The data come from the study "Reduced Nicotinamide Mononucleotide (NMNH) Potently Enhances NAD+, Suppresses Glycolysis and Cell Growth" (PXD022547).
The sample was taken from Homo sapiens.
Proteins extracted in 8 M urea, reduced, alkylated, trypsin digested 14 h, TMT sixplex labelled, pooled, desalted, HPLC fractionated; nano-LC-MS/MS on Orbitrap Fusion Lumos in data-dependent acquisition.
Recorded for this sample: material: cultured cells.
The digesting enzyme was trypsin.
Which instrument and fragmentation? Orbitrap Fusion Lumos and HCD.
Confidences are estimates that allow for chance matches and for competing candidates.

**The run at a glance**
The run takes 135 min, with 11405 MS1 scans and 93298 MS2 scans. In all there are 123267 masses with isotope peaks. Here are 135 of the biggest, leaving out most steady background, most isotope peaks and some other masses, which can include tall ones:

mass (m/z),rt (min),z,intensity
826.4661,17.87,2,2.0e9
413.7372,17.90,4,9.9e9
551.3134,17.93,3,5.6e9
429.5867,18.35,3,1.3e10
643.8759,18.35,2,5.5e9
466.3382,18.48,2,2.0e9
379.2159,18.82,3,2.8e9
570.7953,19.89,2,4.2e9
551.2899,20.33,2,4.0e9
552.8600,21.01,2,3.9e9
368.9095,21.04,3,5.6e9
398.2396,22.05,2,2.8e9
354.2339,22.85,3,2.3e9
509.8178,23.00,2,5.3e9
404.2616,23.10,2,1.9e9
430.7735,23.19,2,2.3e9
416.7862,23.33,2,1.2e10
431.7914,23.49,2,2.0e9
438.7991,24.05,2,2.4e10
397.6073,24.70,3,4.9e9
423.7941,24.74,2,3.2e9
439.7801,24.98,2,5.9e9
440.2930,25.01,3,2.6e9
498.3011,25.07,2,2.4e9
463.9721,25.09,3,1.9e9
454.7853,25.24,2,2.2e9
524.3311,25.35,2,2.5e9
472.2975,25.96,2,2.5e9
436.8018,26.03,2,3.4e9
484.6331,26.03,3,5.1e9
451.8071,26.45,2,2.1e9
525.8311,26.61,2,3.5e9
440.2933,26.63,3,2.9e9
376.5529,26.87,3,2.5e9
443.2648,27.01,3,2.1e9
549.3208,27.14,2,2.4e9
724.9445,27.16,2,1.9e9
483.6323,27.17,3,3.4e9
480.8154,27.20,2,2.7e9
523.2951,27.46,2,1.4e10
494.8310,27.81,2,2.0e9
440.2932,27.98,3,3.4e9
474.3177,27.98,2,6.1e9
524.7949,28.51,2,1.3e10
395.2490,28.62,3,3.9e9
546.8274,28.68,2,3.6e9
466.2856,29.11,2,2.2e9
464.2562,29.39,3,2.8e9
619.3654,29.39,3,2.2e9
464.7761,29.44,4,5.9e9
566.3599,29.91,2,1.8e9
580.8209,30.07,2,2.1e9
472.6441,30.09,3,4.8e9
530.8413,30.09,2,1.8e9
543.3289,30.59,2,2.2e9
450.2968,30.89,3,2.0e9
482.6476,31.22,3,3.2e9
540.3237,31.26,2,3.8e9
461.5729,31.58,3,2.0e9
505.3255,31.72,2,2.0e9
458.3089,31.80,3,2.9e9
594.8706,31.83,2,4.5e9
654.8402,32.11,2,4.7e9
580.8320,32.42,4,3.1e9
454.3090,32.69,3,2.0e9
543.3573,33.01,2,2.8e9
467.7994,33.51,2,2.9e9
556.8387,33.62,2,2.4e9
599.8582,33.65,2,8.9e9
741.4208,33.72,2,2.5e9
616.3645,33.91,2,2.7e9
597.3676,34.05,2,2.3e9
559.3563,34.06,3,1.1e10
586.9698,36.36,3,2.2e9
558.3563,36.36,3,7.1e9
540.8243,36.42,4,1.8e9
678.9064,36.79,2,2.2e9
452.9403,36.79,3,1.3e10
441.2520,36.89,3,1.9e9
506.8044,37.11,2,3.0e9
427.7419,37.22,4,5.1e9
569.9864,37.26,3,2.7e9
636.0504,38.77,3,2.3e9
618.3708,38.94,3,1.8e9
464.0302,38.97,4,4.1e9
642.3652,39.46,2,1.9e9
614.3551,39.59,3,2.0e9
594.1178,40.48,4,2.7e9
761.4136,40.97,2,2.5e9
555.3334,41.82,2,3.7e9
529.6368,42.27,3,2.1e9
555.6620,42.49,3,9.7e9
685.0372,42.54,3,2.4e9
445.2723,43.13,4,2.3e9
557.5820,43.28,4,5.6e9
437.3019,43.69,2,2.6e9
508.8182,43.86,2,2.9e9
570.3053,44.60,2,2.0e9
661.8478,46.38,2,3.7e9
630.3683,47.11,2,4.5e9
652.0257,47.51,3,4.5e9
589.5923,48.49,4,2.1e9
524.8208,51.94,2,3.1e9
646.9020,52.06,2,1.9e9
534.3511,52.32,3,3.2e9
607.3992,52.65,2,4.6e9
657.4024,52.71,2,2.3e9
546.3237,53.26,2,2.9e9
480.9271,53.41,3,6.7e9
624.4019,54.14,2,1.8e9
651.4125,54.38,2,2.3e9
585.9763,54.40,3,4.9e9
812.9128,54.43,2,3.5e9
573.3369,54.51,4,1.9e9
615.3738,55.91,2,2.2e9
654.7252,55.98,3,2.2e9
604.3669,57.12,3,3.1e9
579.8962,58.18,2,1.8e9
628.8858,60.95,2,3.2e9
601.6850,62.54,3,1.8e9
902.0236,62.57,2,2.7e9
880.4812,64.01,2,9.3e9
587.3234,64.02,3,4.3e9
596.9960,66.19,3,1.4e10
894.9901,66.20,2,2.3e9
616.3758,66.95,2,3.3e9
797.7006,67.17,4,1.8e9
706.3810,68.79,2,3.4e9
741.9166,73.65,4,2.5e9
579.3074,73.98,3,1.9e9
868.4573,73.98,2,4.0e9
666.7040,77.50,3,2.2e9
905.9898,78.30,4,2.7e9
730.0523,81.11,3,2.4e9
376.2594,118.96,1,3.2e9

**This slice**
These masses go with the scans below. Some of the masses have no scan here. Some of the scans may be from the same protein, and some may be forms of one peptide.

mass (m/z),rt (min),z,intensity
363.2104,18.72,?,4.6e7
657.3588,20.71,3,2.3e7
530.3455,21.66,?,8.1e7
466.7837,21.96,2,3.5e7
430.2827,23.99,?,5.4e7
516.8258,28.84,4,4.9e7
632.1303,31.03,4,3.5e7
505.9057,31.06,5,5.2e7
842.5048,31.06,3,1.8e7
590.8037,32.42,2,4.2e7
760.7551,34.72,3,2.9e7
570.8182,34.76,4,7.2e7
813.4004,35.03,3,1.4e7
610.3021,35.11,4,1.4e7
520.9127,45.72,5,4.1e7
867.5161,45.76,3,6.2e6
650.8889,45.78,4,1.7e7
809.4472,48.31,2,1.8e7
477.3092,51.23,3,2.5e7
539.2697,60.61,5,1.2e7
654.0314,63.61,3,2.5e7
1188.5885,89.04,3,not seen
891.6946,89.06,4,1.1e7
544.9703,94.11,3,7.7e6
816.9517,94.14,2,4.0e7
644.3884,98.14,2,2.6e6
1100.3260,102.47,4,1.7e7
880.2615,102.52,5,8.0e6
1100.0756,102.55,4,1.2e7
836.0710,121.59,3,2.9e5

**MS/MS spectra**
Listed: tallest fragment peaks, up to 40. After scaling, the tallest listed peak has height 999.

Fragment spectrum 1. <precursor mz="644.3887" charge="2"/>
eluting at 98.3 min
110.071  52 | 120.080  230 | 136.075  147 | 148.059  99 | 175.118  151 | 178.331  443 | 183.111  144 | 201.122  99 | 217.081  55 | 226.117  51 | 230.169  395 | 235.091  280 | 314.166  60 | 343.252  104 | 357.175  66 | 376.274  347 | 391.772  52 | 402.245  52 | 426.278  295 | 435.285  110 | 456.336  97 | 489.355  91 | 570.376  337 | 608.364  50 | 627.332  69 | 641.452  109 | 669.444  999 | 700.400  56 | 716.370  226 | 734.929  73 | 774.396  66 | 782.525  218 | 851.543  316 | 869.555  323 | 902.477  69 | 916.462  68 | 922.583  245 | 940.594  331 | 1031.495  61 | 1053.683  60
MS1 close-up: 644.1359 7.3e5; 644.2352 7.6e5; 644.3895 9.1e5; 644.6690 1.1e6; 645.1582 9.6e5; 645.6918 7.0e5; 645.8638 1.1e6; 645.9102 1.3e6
What each peak is: 148.059 [y1]; 183.111 [internal IS-H2O]; 201.122 [internal IS]; 217.081 [y2-H2O]; 230.169 [tag ion]; 235.091 [y2]; 343.252 [b1]; 456.336 [b2]; 570.376 [b4]; 641.452 [a5]; 669.444 [b5]; 782.525 [b6]; 851.543 [b7-H2O]; 869.555 [b7]; 922.583 [b8-H2O]; 940.594 [b8]; 1053.683 [b9]
Putative peptide: (tmt)-ILGGVISAISE
Match probability: 99%

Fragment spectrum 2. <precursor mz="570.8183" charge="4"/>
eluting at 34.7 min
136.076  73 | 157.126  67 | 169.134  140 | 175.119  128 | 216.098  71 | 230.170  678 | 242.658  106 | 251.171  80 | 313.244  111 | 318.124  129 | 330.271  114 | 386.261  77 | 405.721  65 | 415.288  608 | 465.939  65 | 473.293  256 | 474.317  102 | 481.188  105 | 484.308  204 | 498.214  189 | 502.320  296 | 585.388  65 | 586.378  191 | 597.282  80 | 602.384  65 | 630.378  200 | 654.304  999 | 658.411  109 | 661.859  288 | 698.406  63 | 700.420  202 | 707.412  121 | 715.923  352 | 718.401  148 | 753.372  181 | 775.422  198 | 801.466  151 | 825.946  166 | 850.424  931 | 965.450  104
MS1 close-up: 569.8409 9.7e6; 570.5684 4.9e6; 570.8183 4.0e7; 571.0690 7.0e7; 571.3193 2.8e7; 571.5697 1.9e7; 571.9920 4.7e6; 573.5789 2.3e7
What each peak is: 136.076 [imm Y]; 175.119 [y1]; 216.098 [internal SQ]; 230.170 [tag ion]; 242.658 [b3-H2O^2]; 318.124 [y2-NH3]; 330.271 [a1]; 415.288 [b2]; 473.293 [internal K(tmt)D]; 481.188 [y3-NH3]; 484.308 [b3-H2O]; 498.214 [y3]; 502.320 [b3]; 586.378 [internal LK(tmt)D]; 597.282 [y4]; 602.384 [a4]; 630.378 [b4]; 654.304 [y5]; 658.411 [b8^2]; 661.859 [y9^2]; 700.420 [internal NLK(tmt)D]; 707.412 [b9-NH3^2]; 715.923 [b9^2]; 718.401 [y10^2]; 753.372 [y6]; 775.422 [y11^2]; 825.946 [y12^2]; 850.424 [y7]; 965.450 [y8]
Putative peptide: K(tmt)GSQTNLK(tmt)DPVGVYC(cam)R
Match probability: 99%

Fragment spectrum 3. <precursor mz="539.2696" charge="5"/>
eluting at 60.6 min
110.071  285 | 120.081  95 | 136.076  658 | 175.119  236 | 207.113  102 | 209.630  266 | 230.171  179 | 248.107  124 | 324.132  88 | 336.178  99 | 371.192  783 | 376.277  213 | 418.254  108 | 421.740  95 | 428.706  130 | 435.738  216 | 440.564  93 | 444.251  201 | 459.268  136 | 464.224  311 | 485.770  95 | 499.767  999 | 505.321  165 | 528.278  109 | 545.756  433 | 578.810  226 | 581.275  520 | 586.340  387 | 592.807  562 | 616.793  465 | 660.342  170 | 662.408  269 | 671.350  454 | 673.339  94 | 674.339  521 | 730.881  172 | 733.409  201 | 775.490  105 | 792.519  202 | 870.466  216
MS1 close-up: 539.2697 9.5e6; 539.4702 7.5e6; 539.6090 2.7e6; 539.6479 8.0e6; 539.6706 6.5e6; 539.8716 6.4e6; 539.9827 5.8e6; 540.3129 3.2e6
What each peak is: 110.071 [imm H]; 120.081 [imm F]; 136.076 [imm Y]; 175.119 [y1]; 209.630 [y3^2]; 230.171 [tag ion]; 324.132 [internal ADH]; 371.192 [y6^2]; 418.254 [y3]; 428.706 [y7^2]; 435.738 [b5^2]; 464.224 [y8^2]; 499.767 [b6^2]; 545.756 [y9^2]; 581.275 [y10^2]; 586.340 [b3]; 592.807 [b7^2]; 616.793 [y11^2]; 673.339 [y12^2]; 674.339 [b8^2]; 730.881 [b9^2]; 733.409 [b4]; 870.466 [b5]
Putative peptide: (tmt)-LQDFHQWYLAAYADHADSRR
Match probability: 99%

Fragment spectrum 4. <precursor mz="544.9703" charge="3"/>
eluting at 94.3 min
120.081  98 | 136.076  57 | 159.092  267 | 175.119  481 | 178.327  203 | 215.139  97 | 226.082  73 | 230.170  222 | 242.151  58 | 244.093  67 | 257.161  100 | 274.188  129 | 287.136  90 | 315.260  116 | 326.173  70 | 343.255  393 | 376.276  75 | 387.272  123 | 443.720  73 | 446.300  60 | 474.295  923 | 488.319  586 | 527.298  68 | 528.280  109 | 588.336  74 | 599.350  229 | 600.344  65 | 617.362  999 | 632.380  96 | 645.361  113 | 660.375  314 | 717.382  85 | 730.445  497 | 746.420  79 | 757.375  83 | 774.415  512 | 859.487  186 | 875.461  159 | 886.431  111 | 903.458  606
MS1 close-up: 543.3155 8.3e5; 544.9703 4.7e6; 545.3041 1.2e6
What each peak is: 159.092 [imm W]; 175.119 [y1]; 215.139 [internal TL]; 226.082 [internal NE-H2O]; 230.170 [tag ion]; 244.093 [internal NE]; 257.161 [y2-NH3]; 274.188 [y2]; 315.260 [a1]; 343.255 [b1]; 387.272 [y3]; 446.300 [a2]; 474.295 [b2]; 488.319 [y4]; 599.350 [y5-H2O]; 617.362 [y5]; 632.380 [a3]; 660.375 [b3]; 730.445 [y6]; 746.420 [a4]; 774.415 [b4]; 859.487 [y7]; 875.461 [a5]; 886.431 [b5-NH3]; 903.458 [b5]
Putative peptide: (tmt)-IMWNELETLVR
Match probability: 99%

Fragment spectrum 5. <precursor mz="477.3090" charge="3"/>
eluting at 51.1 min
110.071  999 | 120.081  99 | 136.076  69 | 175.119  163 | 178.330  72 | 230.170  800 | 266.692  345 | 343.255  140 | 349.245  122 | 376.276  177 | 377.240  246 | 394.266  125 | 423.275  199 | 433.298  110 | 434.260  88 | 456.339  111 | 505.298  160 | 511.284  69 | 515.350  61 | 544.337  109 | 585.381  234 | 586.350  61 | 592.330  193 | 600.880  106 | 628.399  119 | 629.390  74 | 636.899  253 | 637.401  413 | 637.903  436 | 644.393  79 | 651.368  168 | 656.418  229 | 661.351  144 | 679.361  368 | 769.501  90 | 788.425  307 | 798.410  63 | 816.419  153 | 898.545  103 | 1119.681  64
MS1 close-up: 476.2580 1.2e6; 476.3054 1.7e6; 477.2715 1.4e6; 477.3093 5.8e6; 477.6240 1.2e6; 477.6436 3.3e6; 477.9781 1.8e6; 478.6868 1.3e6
What each peak is: 175.119 [y1]; 230.170 [tag ion]; 266.692 [y2^2]; 343.255 [b1]; 423.275 [y5^2]; 456.339 [b2]; 515.350 [y2-NH3]; 544.337 [y7^2]; 585.381 [b3]; 628.399 [b7^2]; 644.393 [y3-NH3]; 656.418 [b4]; 769.501 [b5]; 898.545 [b6]
Putative peptide: (tmt)-LIEALEK(tmt)R
Match probability: 99%

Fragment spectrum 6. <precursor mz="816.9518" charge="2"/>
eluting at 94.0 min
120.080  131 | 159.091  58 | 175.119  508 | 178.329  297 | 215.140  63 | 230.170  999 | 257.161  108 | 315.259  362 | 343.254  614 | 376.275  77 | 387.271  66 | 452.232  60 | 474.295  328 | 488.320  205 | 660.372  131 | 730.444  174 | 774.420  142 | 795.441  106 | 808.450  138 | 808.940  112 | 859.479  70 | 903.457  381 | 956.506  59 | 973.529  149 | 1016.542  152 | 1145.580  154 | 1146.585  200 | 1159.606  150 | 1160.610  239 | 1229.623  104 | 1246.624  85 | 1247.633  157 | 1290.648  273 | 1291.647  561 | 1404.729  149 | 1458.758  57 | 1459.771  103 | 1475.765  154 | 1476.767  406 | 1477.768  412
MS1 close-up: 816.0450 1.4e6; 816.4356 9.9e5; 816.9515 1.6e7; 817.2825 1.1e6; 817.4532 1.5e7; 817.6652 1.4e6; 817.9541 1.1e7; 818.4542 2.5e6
Same neutral mass as scan 4, at another charge and at about the same time. The peaks in common include that scan's b3, b4, b5, y1, y3, y4, y6 and y7.
What each peak is: 159.091 [imm W]; 175.119 [y1]; 215.140 [internal TL]; 230.170 [tag ion]; 257.161 [y2-NH3]; 315.259 [a1]; 343.254 [b1]; 387.271 [y3]; 474.295 [b2]; 488.320 [y4]; 660.372 [b3]; 730.444 [y6]; 774.420 [b4]; 859.479 [y7]; 903.457 [b5]; 956.506 [y8-NH3]; 973.529 [y8]; 1016.542 [b6]; 1145.580 [b7]; 1146.585 [b7 isotope]; 1159.606 [y9]; 1246.624 [b8]; 1290.648 [y10]
Putative peptide: (tmt)-IMWNELETLVR
Match probability: 99%

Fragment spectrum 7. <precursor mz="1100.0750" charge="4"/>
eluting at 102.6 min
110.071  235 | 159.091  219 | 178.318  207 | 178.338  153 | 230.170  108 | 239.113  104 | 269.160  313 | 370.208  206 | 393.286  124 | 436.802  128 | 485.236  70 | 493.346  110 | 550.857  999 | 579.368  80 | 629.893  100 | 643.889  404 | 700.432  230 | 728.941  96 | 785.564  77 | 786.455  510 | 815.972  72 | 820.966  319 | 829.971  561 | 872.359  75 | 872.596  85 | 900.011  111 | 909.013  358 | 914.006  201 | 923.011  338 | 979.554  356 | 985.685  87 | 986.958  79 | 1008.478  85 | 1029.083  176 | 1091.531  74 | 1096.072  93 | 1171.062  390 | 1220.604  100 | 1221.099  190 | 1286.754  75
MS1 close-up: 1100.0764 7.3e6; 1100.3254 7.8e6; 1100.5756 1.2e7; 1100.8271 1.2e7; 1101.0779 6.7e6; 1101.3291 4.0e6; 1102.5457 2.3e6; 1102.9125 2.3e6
What each peak is: 110.071 [imm H]; 159.091 [imm W]; 230.170 [tag ion]; 239.113 [internal TH]; 269.160 [y2]; 370.208 [y3]; 393.286 [b3^2]; 436.802 [b4^2]; 485.236 [y4]; 493.346 [b5^2]; 550.857 [b6^2]; 579.368 [b7^2]; 643.889 [b8^2]; 700.432 [b9^2]; 728.941 [b10^2]; 785.564 [b3]; 786.455 [b11^2]; 820.966 [b12-H2O^2]; 829.971 [b12^2]; 872.359 [y7]; 872.596 [b4]; 914.006 [b13-H2O^2]; 923.011 [b13^2]; 979.554 [b14^2]; 985.685 [b5]; 1008.478 [y15^2]; 1029.083 [b15^2]; 1171.062 [y18^2]; 1220.604 [y19^2]; 1221.099 [y19^2 isotope]
Putative peptide: (tmt)-K(tmt)VVSLN(deam)GELGDSWIVPLDNLTK(tmt)DDLDEEEDTHL
Match probability: 99%

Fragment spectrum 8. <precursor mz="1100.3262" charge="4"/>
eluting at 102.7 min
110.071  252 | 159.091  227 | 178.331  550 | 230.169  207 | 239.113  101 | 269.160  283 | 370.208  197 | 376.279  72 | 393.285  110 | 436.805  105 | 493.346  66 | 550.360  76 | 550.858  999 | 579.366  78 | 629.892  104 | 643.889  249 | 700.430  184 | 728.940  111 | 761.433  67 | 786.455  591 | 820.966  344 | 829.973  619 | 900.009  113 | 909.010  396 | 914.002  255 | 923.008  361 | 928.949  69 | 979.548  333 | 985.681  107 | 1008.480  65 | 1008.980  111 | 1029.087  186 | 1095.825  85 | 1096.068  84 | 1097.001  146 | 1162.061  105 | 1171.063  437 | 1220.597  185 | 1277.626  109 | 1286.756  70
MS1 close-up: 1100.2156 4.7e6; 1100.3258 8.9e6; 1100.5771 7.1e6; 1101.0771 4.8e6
What each peak is: 110.071 [imm H]; 159.091 [imm W]; 230.169 [tag ion]; 239.113 [internal TH]; 269.160 [y2]; 370.208 [y3]; 393.285 [b3^2]; 436.805 [b4^2]; 493.346 [b5^2]; 550.858 [b6^2]; 579.366 [b7^2]; 643.889 [b8^2]; 700.430 [b9^2]; 728.940 [b10^2]; 786.455 [b11^2]; 820.966 [b12-H2O^2]; 829.973 [b12^2]; 914.002 [b13-H2O^2]; 923.008 [b13^2]; 979.548 [b14^2]; 985.681 [b5]; 1008.480 [y15^2]; 1008.980 [y15^2 isotope]; 1029.087 [b15^2]; 1095.825 [p-NH3^4]; 1096.068 [p-NH3^4 isotope]; 1162.061 [y18-H2O^2]; 1171.063 [y18^2]; 1220.597 [y19^2]; 1286.756 [b8]
Putative peptide: (tmt)-K(tmt)VVSLN(deam)GELGDSWIVPLDNLTK(tmt)DDLDEEEDTHL via the M+1 peak
Match probability: 90%

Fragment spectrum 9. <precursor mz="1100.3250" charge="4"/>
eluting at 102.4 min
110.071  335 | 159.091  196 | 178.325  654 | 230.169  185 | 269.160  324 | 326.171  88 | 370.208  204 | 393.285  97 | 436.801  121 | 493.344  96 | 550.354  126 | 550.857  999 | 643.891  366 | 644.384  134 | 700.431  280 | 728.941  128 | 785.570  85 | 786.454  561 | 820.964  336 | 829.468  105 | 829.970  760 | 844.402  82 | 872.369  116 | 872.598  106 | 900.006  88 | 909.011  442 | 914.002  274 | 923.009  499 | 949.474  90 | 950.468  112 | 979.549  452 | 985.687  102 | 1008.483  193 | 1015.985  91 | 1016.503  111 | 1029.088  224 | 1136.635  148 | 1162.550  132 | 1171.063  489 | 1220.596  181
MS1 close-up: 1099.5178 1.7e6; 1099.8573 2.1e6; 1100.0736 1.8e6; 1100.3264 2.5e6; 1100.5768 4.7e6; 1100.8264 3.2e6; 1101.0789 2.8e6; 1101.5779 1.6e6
What each peak is: 110.071 [imm H]; 159.091 [imm W]; 230.169 [tag ion]; 269.160 [y2]; 326.171 [internal PLD]; 370.208 [y3]; 393.285 [b3^2]; 436.801 [b4^2]; 493.344 [b5^2]; 550.857 [b6^2]; 643.891 [b8^2]; 700.431 [b9^2]; 728.941 [b10^2]; 785.570 [b3]; 786.454 [b11^2]; 820.964 [b12-H2O^2]; 829.970 [b12^2]; 844.402 [y12^2]; 872.369 [y7]; 872.598 [b4]; 914.002 [b13-H2O^2]; 923.009 [b13^2]; 979.549 [b14^2]; 985.687 [b5]; 1008.483 [y15^2]; 1029.088 [b15^2]; 1162.550 [y18-NH3^2]; 1171.063 [y18^2]; 1220.596 [y19^2]
Putative peptide: (tmt)-K(tmt)VVSLN(deam)GELGDSWIVPLDNLTK(tmt)DDLDEEEDTHL via the M+1 peak
Match probability: 90%

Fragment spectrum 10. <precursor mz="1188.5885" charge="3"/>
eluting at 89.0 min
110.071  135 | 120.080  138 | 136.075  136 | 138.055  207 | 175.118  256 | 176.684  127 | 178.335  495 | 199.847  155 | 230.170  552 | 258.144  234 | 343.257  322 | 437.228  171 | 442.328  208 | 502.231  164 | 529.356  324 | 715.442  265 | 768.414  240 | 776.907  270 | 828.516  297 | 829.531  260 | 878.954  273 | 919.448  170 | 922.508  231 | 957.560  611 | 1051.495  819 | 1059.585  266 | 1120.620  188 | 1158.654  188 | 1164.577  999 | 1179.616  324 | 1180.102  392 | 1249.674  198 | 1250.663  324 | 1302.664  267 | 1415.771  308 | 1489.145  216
What each peak is: 110.071 [imm H]; 120.080 [imm F]; 136.075 [imm Y]; 175.118 [y1]; 230.170 [tag ion]; 502.231 [internal PGAFE]; 776.907 [y12^2]; 878.954 [y14^2]; 922.508 [y7]; 1051.495 [b8]; 1059.585 [y8]; 1164.577 [b9]; 1302.664 [y10]
Putative peptide: (tmt)-SGTIC(cam)SSELPGAFEAAGFHLNEHLYNMIIR
Match probability: 90%

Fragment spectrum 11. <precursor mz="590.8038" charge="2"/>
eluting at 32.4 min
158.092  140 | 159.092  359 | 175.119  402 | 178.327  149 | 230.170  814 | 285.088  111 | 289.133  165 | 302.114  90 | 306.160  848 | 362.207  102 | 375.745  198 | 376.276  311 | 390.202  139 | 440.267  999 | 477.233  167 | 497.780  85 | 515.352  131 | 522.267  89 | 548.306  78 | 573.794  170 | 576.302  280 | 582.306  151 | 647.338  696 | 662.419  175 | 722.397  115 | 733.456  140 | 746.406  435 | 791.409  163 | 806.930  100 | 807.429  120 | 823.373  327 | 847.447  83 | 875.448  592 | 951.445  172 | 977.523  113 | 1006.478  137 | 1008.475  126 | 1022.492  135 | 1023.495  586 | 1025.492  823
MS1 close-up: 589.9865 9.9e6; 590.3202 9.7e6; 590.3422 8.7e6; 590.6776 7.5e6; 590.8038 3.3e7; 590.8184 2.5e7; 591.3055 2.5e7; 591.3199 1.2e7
What each peak is: 158.092 [y1-NH3]; 175.119 [y1]; 230.170 [tag ion]; 289.133 [y2-NH3]; 306.160 [y2]; 362.207 [a1]; 390.202 [b1]; 477.233 [b2]; 548.306 [a3]; 576.302 [b3]; 647.338 [b4]; 746.406 [b5]; 791.409 [y7]; 875.448 [b6]
Putative peptide: (tmt)-C(cam)SVAVEMR
Match probability: 99%

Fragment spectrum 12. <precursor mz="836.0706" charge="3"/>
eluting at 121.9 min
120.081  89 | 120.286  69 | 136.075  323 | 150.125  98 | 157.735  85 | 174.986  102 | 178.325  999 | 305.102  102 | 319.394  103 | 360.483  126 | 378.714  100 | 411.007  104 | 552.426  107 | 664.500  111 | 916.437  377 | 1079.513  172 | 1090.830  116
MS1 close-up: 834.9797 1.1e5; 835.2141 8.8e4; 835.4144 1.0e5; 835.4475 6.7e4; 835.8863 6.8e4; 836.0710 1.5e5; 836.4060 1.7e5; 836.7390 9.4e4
What each peak is: none made
Putative peptide: unidentified

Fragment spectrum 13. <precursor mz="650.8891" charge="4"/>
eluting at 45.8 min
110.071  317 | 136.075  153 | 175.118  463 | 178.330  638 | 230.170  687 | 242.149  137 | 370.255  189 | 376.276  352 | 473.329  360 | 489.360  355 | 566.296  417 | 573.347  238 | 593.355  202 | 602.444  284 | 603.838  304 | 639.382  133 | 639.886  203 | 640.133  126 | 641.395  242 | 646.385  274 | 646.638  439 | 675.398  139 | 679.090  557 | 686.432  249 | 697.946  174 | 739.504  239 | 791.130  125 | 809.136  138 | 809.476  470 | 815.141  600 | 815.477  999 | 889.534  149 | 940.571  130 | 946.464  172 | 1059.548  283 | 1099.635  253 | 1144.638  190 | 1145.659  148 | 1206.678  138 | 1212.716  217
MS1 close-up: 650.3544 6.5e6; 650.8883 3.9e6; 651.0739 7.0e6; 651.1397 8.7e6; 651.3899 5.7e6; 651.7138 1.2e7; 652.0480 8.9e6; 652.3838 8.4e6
What each peak is: 110.071 [imm H]; 136.075 [imm Y]; 175.118 [y1]; 230.170 [tag ion]; 566.296 [y4]; 573.347 [b3]; 593.355 [y11^3]; 603.838 [y8^2]; 641.395 [b7^2]; 646.385 [p-H2O^4]; 646.638 [p-NH3^4]; 679.090 [b12^3]; 686.432 [b4]; 697.946 [b8^2]; 809.476 [b15^3]; 889.534 [y11^2]; 1206.678 [y8]
Putative peptide: (tmt)-EITIHTK(tmt)LPAK(tmt)DVYER
Match probability: 90%

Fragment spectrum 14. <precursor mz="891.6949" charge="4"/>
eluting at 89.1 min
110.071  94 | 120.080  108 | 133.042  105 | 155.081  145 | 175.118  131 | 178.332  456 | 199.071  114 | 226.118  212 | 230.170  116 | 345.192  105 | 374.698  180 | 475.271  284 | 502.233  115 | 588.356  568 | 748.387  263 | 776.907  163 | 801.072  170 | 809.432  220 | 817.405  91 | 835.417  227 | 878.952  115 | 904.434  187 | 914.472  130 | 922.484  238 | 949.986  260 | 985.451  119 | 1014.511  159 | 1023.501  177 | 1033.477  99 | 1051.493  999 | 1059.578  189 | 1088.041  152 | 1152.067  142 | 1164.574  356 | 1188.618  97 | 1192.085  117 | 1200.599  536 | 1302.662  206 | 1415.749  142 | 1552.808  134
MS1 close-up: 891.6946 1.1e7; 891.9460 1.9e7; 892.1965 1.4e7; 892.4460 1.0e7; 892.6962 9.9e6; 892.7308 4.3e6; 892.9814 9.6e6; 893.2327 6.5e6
The same neutral mass as scan 10, at another charge and at about the same time. Shared peaks include scan 10's b8, b9, y1, y8, y10, y12^2 and y14^2.
What each peak is: 110.071 [imm H]; 120.080 [imm F]; 133.042 [imm C(cam)]; 155.081 [internal PG]; 175.118 [y1]; 226.118 [internal PGA]; 230.170 [tag ion]; 475.271 [b3]; 502.233 [internal PGAFE]; 588.356 [b4]; 748.387 [b5]; 776.907 [y12^2]; 809.432 [y6]; 817.405 [b6-H2O]; 835.417 [b6]; 878.952 [y14^2]; 904.434 [b7-H2O]; 914.472 [y15^2]; 949.986 [y16^2]; 1014.511 [y17^2]; 1023.501 [a8]; 1033.477 [b8-H2O]; 1051.493 [b8]; 1059.578 [y8]; 1088.041 [y18^2]; 1152.067 [y20^2]; 1164.574 [b9]; 1188.618 [y9]; 1192.085 [y21-NH3^2]; 1200.599 [y21^2]; 1302.662 [y10]; 1415.749 [y11]; 1552.808 [y12]
Putative peptide: (tmt)-SGTIC(cam)SSELPGAFEAAGFHLNEHLYNMIIR
Match probability: 99%

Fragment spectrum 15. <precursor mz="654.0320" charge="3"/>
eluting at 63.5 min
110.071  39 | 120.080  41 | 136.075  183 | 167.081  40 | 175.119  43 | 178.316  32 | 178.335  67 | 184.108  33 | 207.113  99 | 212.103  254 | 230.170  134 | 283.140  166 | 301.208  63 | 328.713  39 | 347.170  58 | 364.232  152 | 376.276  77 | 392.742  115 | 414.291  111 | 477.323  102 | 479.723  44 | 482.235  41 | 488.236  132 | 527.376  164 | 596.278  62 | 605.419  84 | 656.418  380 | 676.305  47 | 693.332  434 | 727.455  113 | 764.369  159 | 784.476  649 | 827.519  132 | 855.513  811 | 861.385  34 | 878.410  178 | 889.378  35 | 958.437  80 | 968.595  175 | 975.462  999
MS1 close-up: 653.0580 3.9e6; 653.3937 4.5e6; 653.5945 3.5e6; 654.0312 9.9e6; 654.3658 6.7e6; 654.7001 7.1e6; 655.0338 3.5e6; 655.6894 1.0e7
What each peak is: 230.170 [tag ion]; 301.208 [b1]; 376.276 [y1]; 414.291 [b2]; 656.418 [b4]; 727.455 [b5]; 827.519 [a6]; 855.513 [b6]
Putative peptide: (tmt)-ALEIAQEM(ox)NIPEK(tmt)
Match probability: 95%

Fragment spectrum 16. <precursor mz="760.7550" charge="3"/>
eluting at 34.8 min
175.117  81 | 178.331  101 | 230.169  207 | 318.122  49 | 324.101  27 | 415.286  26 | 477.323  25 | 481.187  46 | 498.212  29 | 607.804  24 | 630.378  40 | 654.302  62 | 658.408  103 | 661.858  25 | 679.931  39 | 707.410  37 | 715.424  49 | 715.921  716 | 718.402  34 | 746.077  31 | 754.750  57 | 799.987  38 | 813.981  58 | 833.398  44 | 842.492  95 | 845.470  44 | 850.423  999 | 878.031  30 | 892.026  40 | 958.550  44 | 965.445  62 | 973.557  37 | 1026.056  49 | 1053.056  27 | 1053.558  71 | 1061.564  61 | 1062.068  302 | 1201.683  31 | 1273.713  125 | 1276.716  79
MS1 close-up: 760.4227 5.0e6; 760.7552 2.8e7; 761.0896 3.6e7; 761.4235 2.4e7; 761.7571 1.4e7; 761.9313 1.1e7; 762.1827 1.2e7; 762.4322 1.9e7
Same neutral mass as scan 2, in a different charge state and at about the same time. A modification may sit on another residue here, which would move the fragments between the two sites. Recurring here: scan 2's b9^2, y1, y3, y5, y7, y8, y9^2 and y10^2.
What each peak is: 175.117 [y1]; 230.169 [tag ion]; 318.122 [y2-NH3]; 324.101 [internal YC(cam)]; 415.286 [b2]; 481.187 [y3-NH3]; 498.212 [y3]; 630.378 [b4]; 654.302 [y5]; 658.408 [b8^2]; 661.858 [y9^2]; 707.410 [b9-NH3^2]; 715.921 [b9^2]; 718.402 [y10^2]; 754.750 [p-H2O^3]; 813.981 [b11^2]; 833.398 [y7-NH3]; 842.492 [b12^2]; 845.470 [b6]; 850.423 [y7]; 892.026 [b13^2]; 958.550 [b7]; 965.445 [y8]; 973.557 [b14^2]
Putative peptide: (tmt)-KGSQTNLK(tmt)DPVGVYC(cam)R
Match probability: 70%
Alternatives: K(tmt)GSQTNLK(tmt)DPVGVYC(cam)R, 30%
The peaks do not settle the modification site.

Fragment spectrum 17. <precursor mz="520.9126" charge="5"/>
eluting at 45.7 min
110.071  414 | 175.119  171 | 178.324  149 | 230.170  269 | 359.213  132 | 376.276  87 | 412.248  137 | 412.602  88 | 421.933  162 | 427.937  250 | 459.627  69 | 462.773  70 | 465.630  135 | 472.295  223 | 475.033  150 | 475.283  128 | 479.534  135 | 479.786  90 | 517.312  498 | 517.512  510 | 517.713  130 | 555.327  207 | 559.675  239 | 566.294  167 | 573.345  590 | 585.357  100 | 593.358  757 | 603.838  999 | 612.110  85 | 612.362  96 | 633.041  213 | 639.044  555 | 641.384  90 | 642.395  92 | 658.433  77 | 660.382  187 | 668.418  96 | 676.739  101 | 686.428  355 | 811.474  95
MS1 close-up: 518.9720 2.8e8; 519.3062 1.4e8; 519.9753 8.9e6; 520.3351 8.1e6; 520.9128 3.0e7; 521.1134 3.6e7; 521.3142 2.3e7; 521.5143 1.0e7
Same neutral mass as scan 13, in a different charge state and at about the same time. The peaks in common include that scan's b3, b4, y1, y4, y8^2 and y11^3.
What each peak is: 110.071 [imm H]; 175.119 [y1]; 230.170 [tag ion]; 359.213 [b1]; 412.248 [b5^2]; 427.937 [b7^3]; 462.773 [b6^2]; 465.630 [b8^3]; 472.295 [b2]; 517.312 [p-H2O^5]; 517.512 [p-NH3^5]; 517.713 [p-NH3^5 isotope]; 559.675 [y10^3]; 566.294 [y4]; 573.345 [b3]; 593.358 [y11^3]; 603.838 [y8^2]; 639.044 [y12^3]; 641.384 [internal PAK(tmt)D]; 658.433 [a4]; 660.382 [y9^2]; 668.418 [b4-H2O]; 676.739 [y13^3]; 686.428 [b4]
Putative peptide: (tmt)-EITIHTK(tmt)LPAK(tmt)DVYER
Match probability: 99%

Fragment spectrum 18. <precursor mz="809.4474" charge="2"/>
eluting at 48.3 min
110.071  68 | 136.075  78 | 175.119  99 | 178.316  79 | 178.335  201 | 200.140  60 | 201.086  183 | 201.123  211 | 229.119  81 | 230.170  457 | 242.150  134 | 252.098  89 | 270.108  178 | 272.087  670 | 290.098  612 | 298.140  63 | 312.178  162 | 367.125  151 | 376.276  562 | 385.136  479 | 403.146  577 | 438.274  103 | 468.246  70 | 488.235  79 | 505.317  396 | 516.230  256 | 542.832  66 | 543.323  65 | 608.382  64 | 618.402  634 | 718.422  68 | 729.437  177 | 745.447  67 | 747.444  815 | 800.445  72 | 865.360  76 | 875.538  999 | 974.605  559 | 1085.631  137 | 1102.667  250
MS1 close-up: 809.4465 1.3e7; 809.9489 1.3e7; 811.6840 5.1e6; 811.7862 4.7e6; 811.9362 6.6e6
What each peak is: 110.071 [imm H]; 230.170 [tag ion]; 376.276 [y1]; 505.317 [y2]; 618.402 [y3]; 729.437 [y4-H2O]; 747.444 [y4]; 800.445 [p-H2O^2]
Putative peptide: (tmt)-HFIDEELEK(tmt)
Match probability: 65%
Alternatives: none of these, 35%

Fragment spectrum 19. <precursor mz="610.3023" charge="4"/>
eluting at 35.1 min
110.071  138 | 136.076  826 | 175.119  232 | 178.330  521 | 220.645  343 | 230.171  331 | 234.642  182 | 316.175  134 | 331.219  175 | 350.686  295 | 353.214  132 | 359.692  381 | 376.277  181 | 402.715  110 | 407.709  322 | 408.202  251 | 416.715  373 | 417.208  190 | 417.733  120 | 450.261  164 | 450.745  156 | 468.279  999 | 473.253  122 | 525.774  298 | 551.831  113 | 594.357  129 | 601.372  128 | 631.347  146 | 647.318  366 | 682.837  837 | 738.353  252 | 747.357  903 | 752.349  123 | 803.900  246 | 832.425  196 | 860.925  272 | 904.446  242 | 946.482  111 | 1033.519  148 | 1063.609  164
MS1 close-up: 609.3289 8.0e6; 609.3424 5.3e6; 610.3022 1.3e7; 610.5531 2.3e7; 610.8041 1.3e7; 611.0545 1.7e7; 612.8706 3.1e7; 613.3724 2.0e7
What each peak is: 110.071 [imm H]; 136.076 [imm Y]; 175.119 [y1]; 230.171 [tag ion]; 234.642 [b2^2]; 316.175 [b3^2]; 331.219 [b1]; 350.686 [b4-H2O^2]; 353.214 [y5^2]; 359.692 [b4^2]; 407.709 [b5-H2O^2]; 408.202 [b5-NH3^2]; 416.715 [b5^2]; 417.733 [y6^2]; 450.261 [b2-H2O]; 468.279 [b2]; 473.253 [b6^2]; 525.774 [y8^2]; 631.347 [b3]; 647.318 [y10^2]; 682.837 [y11^2]; 738.353 [b11^2]; 747.357 [y12^2]; 803.900 [y13^2]; 832.425 [b5]; 860.925 [y14^2]; 904.446 [y15^2]; 946.482 [y7-NH3]; 1033.519 [y8-NH3]
Putative peptide: (tmt)-THYSNIEANESEEVRQFR
Match probability: 99%

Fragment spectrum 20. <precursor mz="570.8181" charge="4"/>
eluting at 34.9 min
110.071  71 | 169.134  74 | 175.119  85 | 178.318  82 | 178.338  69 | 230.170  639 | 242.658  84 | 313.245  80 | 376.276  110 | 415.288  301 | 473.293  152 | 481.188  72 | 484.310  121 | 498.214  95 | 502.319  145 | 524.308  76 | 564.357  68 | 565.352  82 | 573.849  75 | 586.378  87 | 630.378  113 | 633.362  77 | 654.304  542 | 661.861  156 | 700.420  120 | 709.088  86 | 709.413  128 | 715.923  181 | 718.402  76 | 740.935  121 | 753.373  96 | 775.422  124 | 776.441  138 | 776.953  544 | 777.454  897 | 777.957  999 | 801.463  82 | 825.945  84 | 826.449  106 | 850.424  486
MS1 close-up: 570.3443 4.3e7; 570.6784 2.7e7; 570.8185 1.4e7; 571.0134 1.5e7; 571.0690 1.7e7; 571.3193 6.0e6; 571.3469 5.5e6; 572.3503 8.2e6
The same precursor as scan 2 and at about the same time. The peaks in common include scan 2's y3, y5, y6, y7, y9^2, y10^2, y11^2 and y12^2.
What each peak is: 175.119 [y1]; 230.170 [tag ion]; 242.658 [b3-H2O^2]; 415.288 [b2]; 481.188 [y3-NH3]; 484.310 [b3-H2O]; 498.214 [y3]; 502.319 [b3]; 586.378 [internal LK(tmt)D]; 630.378 [b4]; 654.304 [y5]; 661.861 [y9^2]; 700.420 [internal NLK(tmt)D]; 715.923 [b9^2]; 718.402 [y10^2]; 753.373 [y6]; 775.422 [y11^2]; 825.945 [y12^2]; 826.449 [y12^2 isotope]; 850.424 [y7]
Putative peptide: K(tmt)GSQTNLK(tmt)DPVGVYC(cam)R
Match probability: 98%

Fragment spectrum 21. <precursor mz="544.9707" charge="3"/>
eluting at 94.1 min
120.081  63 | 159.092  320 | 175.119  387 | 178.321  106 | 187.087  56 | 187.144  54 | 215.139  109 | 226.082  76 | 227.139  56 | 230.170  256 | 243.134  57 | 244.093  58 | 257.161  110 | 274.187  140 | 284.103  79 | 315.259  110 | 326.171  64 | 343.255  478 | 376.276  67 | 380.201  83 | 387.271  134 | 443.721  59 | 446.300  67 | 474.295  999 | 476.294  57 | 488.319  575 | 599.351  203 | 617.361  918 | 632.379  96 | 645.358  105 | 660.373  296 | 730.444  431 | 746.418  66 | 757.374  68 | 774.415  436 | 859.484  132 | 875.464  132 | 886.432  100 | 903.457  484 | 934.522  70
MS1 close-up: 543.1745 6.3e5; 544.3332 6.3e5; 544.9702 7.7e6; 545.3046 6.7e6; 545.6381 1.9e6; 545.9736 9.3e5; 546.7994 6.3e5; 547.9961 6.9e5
The same precursor as scan 4 and at about the same time. Recurring here: scan 4's b5, y1, y2, y3, y4, y5, y6 and y7.
What each peak is: 159.092 [imm W]; 175.119 [y1]; 187.144 [internal TL-CO]; 215.139 [internal TL]; 226.082 [internal NE-H2O]; 230.170 [tag ion]; 243.134 [internal EL]; 244.093 [internal NE]; 257.161 [y2-NH3]; 274.187 [y2]; 315.259 [a1]; 343.255 [b1]; 387.271 [y3]; 446.300 [a2]; 474.295 [b2]; 488.319 [y4]; 599.351 [y5-H2O]; 617.361 [y5]; 632.379 [a3]; 660.373 [b3]; 730.444 [y6]; 746.418 [a4]; 774.415 [b4]; 859.484 [y7]; 875.464 [a5]; 886.432 [b5-NH3]; 903.457 [b5]
Putative peptide: (tmt)-IMWNELETLVR
Match probability: 99%

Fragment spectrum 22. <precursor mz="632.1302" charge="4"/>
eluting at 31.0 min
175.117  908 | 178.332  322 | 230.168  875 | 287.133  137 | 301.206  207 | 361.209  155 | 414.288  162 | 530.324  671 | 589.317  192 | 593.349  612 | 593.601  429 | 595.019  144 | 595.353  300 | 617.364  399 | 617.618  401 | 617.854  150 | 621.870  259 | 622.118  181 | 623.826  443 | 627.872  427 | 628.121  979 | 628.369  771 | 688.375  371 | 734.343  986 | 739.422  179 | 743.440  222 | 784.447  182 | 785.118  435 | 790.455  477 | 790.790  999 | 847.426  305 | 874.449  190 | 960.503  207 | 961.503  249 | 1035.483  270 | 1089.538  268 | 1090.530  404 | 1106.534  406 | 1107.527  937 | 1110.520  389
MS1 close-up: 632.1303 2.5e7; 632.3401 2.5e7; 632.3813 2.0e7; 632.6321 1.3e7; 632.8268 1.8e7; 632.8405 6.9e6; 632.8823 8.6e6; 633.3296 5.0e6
What each peak is: 175.117 [y1]; 230.168 [tag ion]; 301.206 [b1]; 414.288 [b2]; 595.019 [y11^3]; 595.353 [y11^3 isotope]; 627.872 [p-NH3^4]; 628.121 [p-NH3^4 isotope]; 628.369 [p-NH3^4 2nd isotope]; 743.440 [b5]
Putative peptide: (tmt)-AIVTEPK(tmt)TEK(tmt)PERPSR
Match probability: 90%

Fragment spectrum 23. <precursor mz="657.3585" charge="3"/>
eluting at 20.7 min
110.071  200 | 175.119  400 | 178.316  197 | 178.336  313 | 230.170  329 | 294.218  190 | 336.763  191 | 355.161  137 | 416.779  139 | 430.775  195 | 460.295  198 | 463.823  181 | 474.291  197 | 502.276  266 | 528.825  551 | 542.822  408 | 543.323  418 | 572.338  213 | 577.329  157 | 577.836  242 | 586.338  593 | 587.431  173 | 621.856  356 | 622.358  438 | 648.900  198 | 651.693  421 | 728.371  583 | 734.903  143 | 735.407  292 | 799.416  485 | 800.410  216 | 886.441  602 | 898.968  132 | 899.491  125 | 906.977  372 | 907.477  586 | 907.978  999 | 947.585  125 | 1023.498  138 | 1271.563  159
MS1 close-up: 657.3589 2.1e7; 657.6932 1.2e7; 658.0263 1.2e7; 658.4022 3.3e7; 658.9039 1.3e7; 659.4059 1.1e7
What each peak is: 110.071 [imm H]; 175.119 [y1]; 230.170 [tag ion]; 294.218 [b1^2]; 355.161 [internal PEQ]; 430.775 [b3^2]; 474.291 [b4^2]; 502.276 [y4]; 542.822 [b5^2]; 543.323 [b5^2 isotope]; 577.329 [b6-H2O^2]; 586.338 [b6^2]; 587.431 [b1]; 621.856 [b7^2]; 622.358 [b7^2 isotope]; 651.693 [p-NH3^3]; 728.371 [y6]; 734.903 [b9^2]; 799.416 [y7]; 886.441 [y8]; 947.585 [b4]; 1023.498 [y9]
Putative peptide: (tmt)-K(tmt)IC(cam)SHSAPEQQAR
Match probability: 99%

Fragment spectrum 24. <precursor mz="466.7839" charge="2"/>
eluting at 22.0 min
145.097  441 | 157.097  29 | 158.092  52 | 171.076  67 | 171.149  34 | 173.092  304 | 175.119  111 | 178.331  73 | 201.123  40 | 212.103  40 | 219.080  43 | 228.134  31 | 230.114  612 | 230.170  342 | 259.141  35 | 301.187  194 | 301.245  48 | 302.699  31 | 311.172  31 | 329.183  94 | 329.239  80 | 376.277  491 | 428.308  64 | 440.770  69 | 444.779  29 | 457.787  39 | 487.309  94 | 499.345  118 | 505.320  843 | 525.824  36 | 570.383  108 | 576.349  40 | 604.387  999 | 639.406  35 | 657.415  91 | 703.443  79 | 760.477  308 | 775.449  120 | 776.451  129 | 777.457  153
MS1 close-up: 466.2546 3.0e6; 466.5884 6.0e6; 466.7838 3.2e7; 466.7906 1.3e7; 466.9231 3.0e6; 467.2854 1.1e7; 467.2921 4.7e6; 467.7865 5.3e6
What each peak is: 145.097 [a2]; 157.097 [internal GV]; 173.092 [b2]; 212.103 [b3-H2O]; 228.134 [internal AGV]; 230.114 [b3]; 230.170 [tag ion]; 301.187 [a4]; 311.172 [b4-H2O]; 329.183 [b4]; 376.277 [y1]; 487.309 [y2-H2O]; 505.320 [y2]; 604.387 [y3]; 760.477 [y5]
Putative peptide: TAGVVEK(tmt)
Match probability: 98%

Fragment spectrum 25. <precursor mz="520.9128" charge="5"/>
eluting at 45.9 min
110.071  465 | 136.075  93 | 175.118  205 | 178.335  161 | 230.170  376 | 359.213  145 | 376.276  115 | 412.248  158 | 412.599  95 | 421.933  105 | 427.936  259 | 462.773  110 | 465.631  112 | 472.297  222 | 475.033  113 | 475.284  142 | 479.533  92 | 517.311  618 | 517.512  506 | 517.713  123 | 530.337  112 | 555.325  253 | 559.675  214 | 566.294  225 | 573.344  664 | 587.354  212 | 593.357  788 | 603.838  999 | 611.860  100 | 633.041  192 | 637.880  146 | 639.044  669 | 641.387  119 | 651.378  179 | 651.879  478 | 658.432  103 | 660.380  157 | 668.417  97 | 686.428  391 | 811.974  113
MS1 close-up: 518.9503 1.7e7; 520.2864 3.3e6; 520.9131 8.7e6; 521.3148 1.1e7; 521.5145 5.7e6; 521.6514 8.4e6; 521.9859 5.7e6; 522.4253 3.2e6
Same neutral mass as scan 13, at another charge and at about the same time. Recurring here: that scan's b3, b4, y1, y4, y8^2 and y11^3.
What each peak is: 110.071 [imm H]; 136.075 [imm Y]; 175.118 [y1]; 230.170 [tag ion]; 359.213 [b1]; 412.248 [b5^2]; 427.936 [b7^3]; 462.773 [b6^2]; 465.631 [b8^3]; 472.297 [b2]; 517.311 [p-H2O^5]; 517.512 [p-NH3^5]; 517.713 [p-NH3^5 isotope]; 559.675 [y10^3]; 566.294 [y4]; 573.344 [b3]; 593.357 [y11^3]; 603.838 [y8^2]; 639.044 [y12^3]; 641.387 [internal PAK(tmt)D]; 651.378 [y9-H2O^2]; 658.432 [a4]; 660.380 [y9^2]; 668.417 [b4-H2O]; 686.428 [b4]
Putative peptide: (tmt)-EITIHTK(tmt)LPAK(tmt)DVYER
Match probability: 99%

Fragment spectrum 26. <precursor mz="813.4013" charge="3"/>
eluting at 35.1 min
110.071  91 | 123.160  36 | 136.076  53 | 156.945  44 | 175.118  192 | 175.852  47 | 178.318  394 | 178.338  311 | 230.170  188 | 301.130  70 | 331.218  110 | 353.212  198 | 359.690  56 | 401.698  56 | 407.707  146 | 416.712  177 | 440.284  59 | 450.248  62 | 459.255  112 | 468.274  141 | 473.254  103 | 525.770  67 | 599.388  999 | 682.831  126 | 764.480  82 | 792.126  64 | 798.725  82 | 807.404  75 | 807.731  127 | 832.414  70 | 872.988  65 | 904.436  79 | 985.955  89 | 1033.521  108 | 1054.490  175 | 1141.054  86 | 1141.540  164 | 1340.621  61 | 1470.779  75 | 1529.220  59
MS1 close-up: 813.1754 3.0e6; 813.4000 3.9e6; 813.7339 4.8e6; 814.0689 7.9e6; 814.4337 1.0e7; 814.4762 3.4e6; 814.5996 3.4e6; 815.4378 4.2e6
Same neutral mass as scan 19, in a different charge state and at about the same time. Recurring here: scan 19's b5, b5^2, b6^2, y1, y5^2, y8^2, y11^2 and y15^2.
What each peak is: 110.071 [imm H]; 136.076 [imm Y]; 175.118 [y1]; 230.170 [tag ion]; 301.130 [internal HY]; 331.218 [b1]; 353.212 [y5^2]; 359.690 [b4^2]; 407.707 [b5-H2O^2]; 416.712 [b5^2]; 440.284 [a2]; 450.248 [y3]; 468.274 [b2]; 473.254 [b6^2]; 525.770 [y8^2]; 682.831 [y11^2]; 807.404 [p-H2O^3]; 807.731 [p-NH3^3]; 832.414 [b5]; 904.436 [y15^2]; 985.955 [y16^2]; 1033.521 [y8-NH3]; 1054.490 [y17^2]
Putative peptide: (tmt)-THYSNIEANESEEVRQFR
Match probability: 99%

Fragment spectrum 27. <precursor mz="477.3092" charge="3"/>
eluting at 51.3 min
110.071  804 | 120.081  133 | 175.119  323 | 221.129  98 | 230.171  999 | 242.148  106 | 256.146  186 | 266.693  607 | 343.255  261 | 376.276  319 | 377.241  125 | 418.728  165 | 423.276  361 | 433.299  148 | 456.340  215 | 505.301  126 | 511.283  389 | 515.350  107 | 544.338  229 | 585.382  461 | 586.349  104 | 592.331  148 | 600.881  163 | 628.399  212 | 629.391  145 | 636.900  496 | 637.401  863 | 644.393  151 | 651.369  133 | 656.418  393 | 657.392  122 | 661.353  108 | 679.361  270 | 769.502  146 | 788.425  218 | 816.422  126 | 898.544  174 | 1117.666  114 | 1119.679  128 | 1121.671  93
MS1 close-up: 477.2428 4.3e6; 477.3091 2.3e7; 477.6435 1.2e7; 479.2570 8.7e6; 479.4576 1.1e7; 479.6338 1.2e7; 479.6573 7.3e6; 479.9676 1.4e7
Same precursor as scan 5 and at about the same time. Recurring here: scan 5's b4, b5, b6, b7^2, y1, y2^2, y5^2 and y7^2.
What each peak is: 175.119 [y1]; 230.171 [tag ion]; 266.693 [y2^2]; 343.255 [b1]; 423.276 [y5^2]; 456.340 [b2]; 515.350 [y2-NH3]; 544.338 [y7^2]; 585.382 [b3]; 628.399 [b7^2]; 644.393 [y3-NH3]; 656.418 [b4]; 769.502 [b5]; 898.544 [b6]
Putative peptide: (tmt)-LIEALEK(tmt)R
Match probability: 99%

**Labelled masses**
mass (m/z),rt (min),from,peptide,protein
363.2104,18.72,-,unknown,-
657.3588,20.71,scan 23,(tmt)-K(tmt)IC(cam)SHSAPEQQAR,SURF6
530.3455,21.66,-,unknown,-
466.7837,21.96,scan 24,TAGVVEK(tmt),SURF6
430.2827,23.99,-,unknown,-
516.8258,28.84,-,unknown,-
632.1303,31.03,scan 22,(tmt)-AIVTEPK(tmt)TEK(tmt)PERPSR,KIF23
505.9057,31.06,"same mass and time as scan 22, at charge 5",(tmt)-AIVTEPK(tmt)TEK(tmt)PERPSR,KIF23
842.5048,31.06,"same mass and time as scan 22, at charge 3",(tmt)-AIVTEPK(tmt)TEK(tmt)PERPSR,KIF23
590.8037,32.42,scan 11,(tmt)-C(cam)SVAVEMR,KIF23
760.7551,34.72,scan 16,(tmt)-KGSQTNLK(tmt)DPVGVYC(cam)R (site uncertain),KIF23
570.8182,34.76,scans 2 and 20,K(tmt)GSQTNLK(tmt)DPVGVYC(cam)R,KIF23
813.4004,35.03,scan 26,(tmt)-THYSNIEANESEEVRQFR,CAPNS1
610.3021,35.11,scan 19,(tmt)-THYSNIEANESEEVRQFR,CAPNS1
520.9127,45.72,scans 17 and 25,(tmt)-EITIHTK(tmt)LPAK(tmt)DVYER,PODXL
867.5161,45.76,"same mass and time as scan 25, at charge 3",(tmt)-EITIHTK(tmt)LPAK(tmt)DVYER,PODXL
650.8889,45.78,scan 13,(tmt)-EITIHTK(tmt)LPAK(tmt)DVYER,PODXL
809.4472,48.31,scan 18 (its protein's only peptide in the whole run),(tmt)-HFIDEELEK(tmt) (uncertain),"SETDB1, if the peptide is right (rests on one peptide)"
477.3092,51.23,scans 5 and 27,(tmt)-LIEALEK(tmt)R,KIF23
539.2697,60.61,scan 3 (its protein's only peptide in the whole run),(tmt)-LQDFHQWYLAAYADHADSRR,NCAPH2 (rests on one peptide)
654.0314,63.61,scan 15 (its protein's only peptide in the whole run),(tmt)-ALEIAQEM(ox)NIPEK(tmt),POGK (rests on one peptide)
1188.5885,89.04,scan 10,(tmt)-SGTIC(cam)SSELPGAFEAAGFHLNEHLYNMIIR,CAPNS1
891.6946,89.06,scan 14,(tmt)-SGTIC(cam)SSELPGAFEAAGFHLNEHLYNMIIR,CAPNS1
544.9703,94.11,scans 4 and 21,(tmt)-IMWNELETLVR,INTS13
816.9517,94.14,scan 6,(tmt)-IMWNELETLVR,INTS13
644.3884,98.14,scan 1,(tmt)-ILGGVISAISE,CAPNS1
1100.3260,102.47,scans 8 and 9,(tmt)-K(tmt)VVSLN(deam)GELGDSWIVPLDNLTK(tmt)DDLDEEEDTHL via the M+1 peak,PODXL
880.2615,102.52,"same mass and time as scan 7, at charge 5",(tmt)-K(tmt)VVSLN(deam)GELGDSWIVPLDNLTK(tmt)DDLDEEEDTHL,PODXL
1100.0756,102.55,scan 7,(tmt)-K(tmt)VVSLN(deam)GELGDSWIVPLDNLTK(tmt)DDLDEEEDTHL,PODXL
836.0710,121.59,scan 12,unknown,-

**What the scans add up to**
- Scans 1, 10, 14, 19 and 26: 3 peptides of Calpain small subunit 1 (CAPNS1, P04632). These scans cover residues 61-71, 85-102 and 186-215 of its 268 residues.
- Scans 2, 5, 11, 16, 20, 22 and 27: 4 peptides of Kinesin-like protein KIF23 (KIF23, Q02241). These scans cover residues 16-31, 497-504, 656-671 and 933-940 of its 960 residues.
- Scans 7, 8, 9, 13, 17 and 25: 2 peptides of Podocalyxin (PODXL, O00592). These scans cover residues 412-427 and 526-558 of its 558 residues.
- Scans 23 and 24: 2 peptides of Surfeit locus protein 6 (SURF6, O75683). These scans cover residues 17-29 and 311-317 of its 361 residues.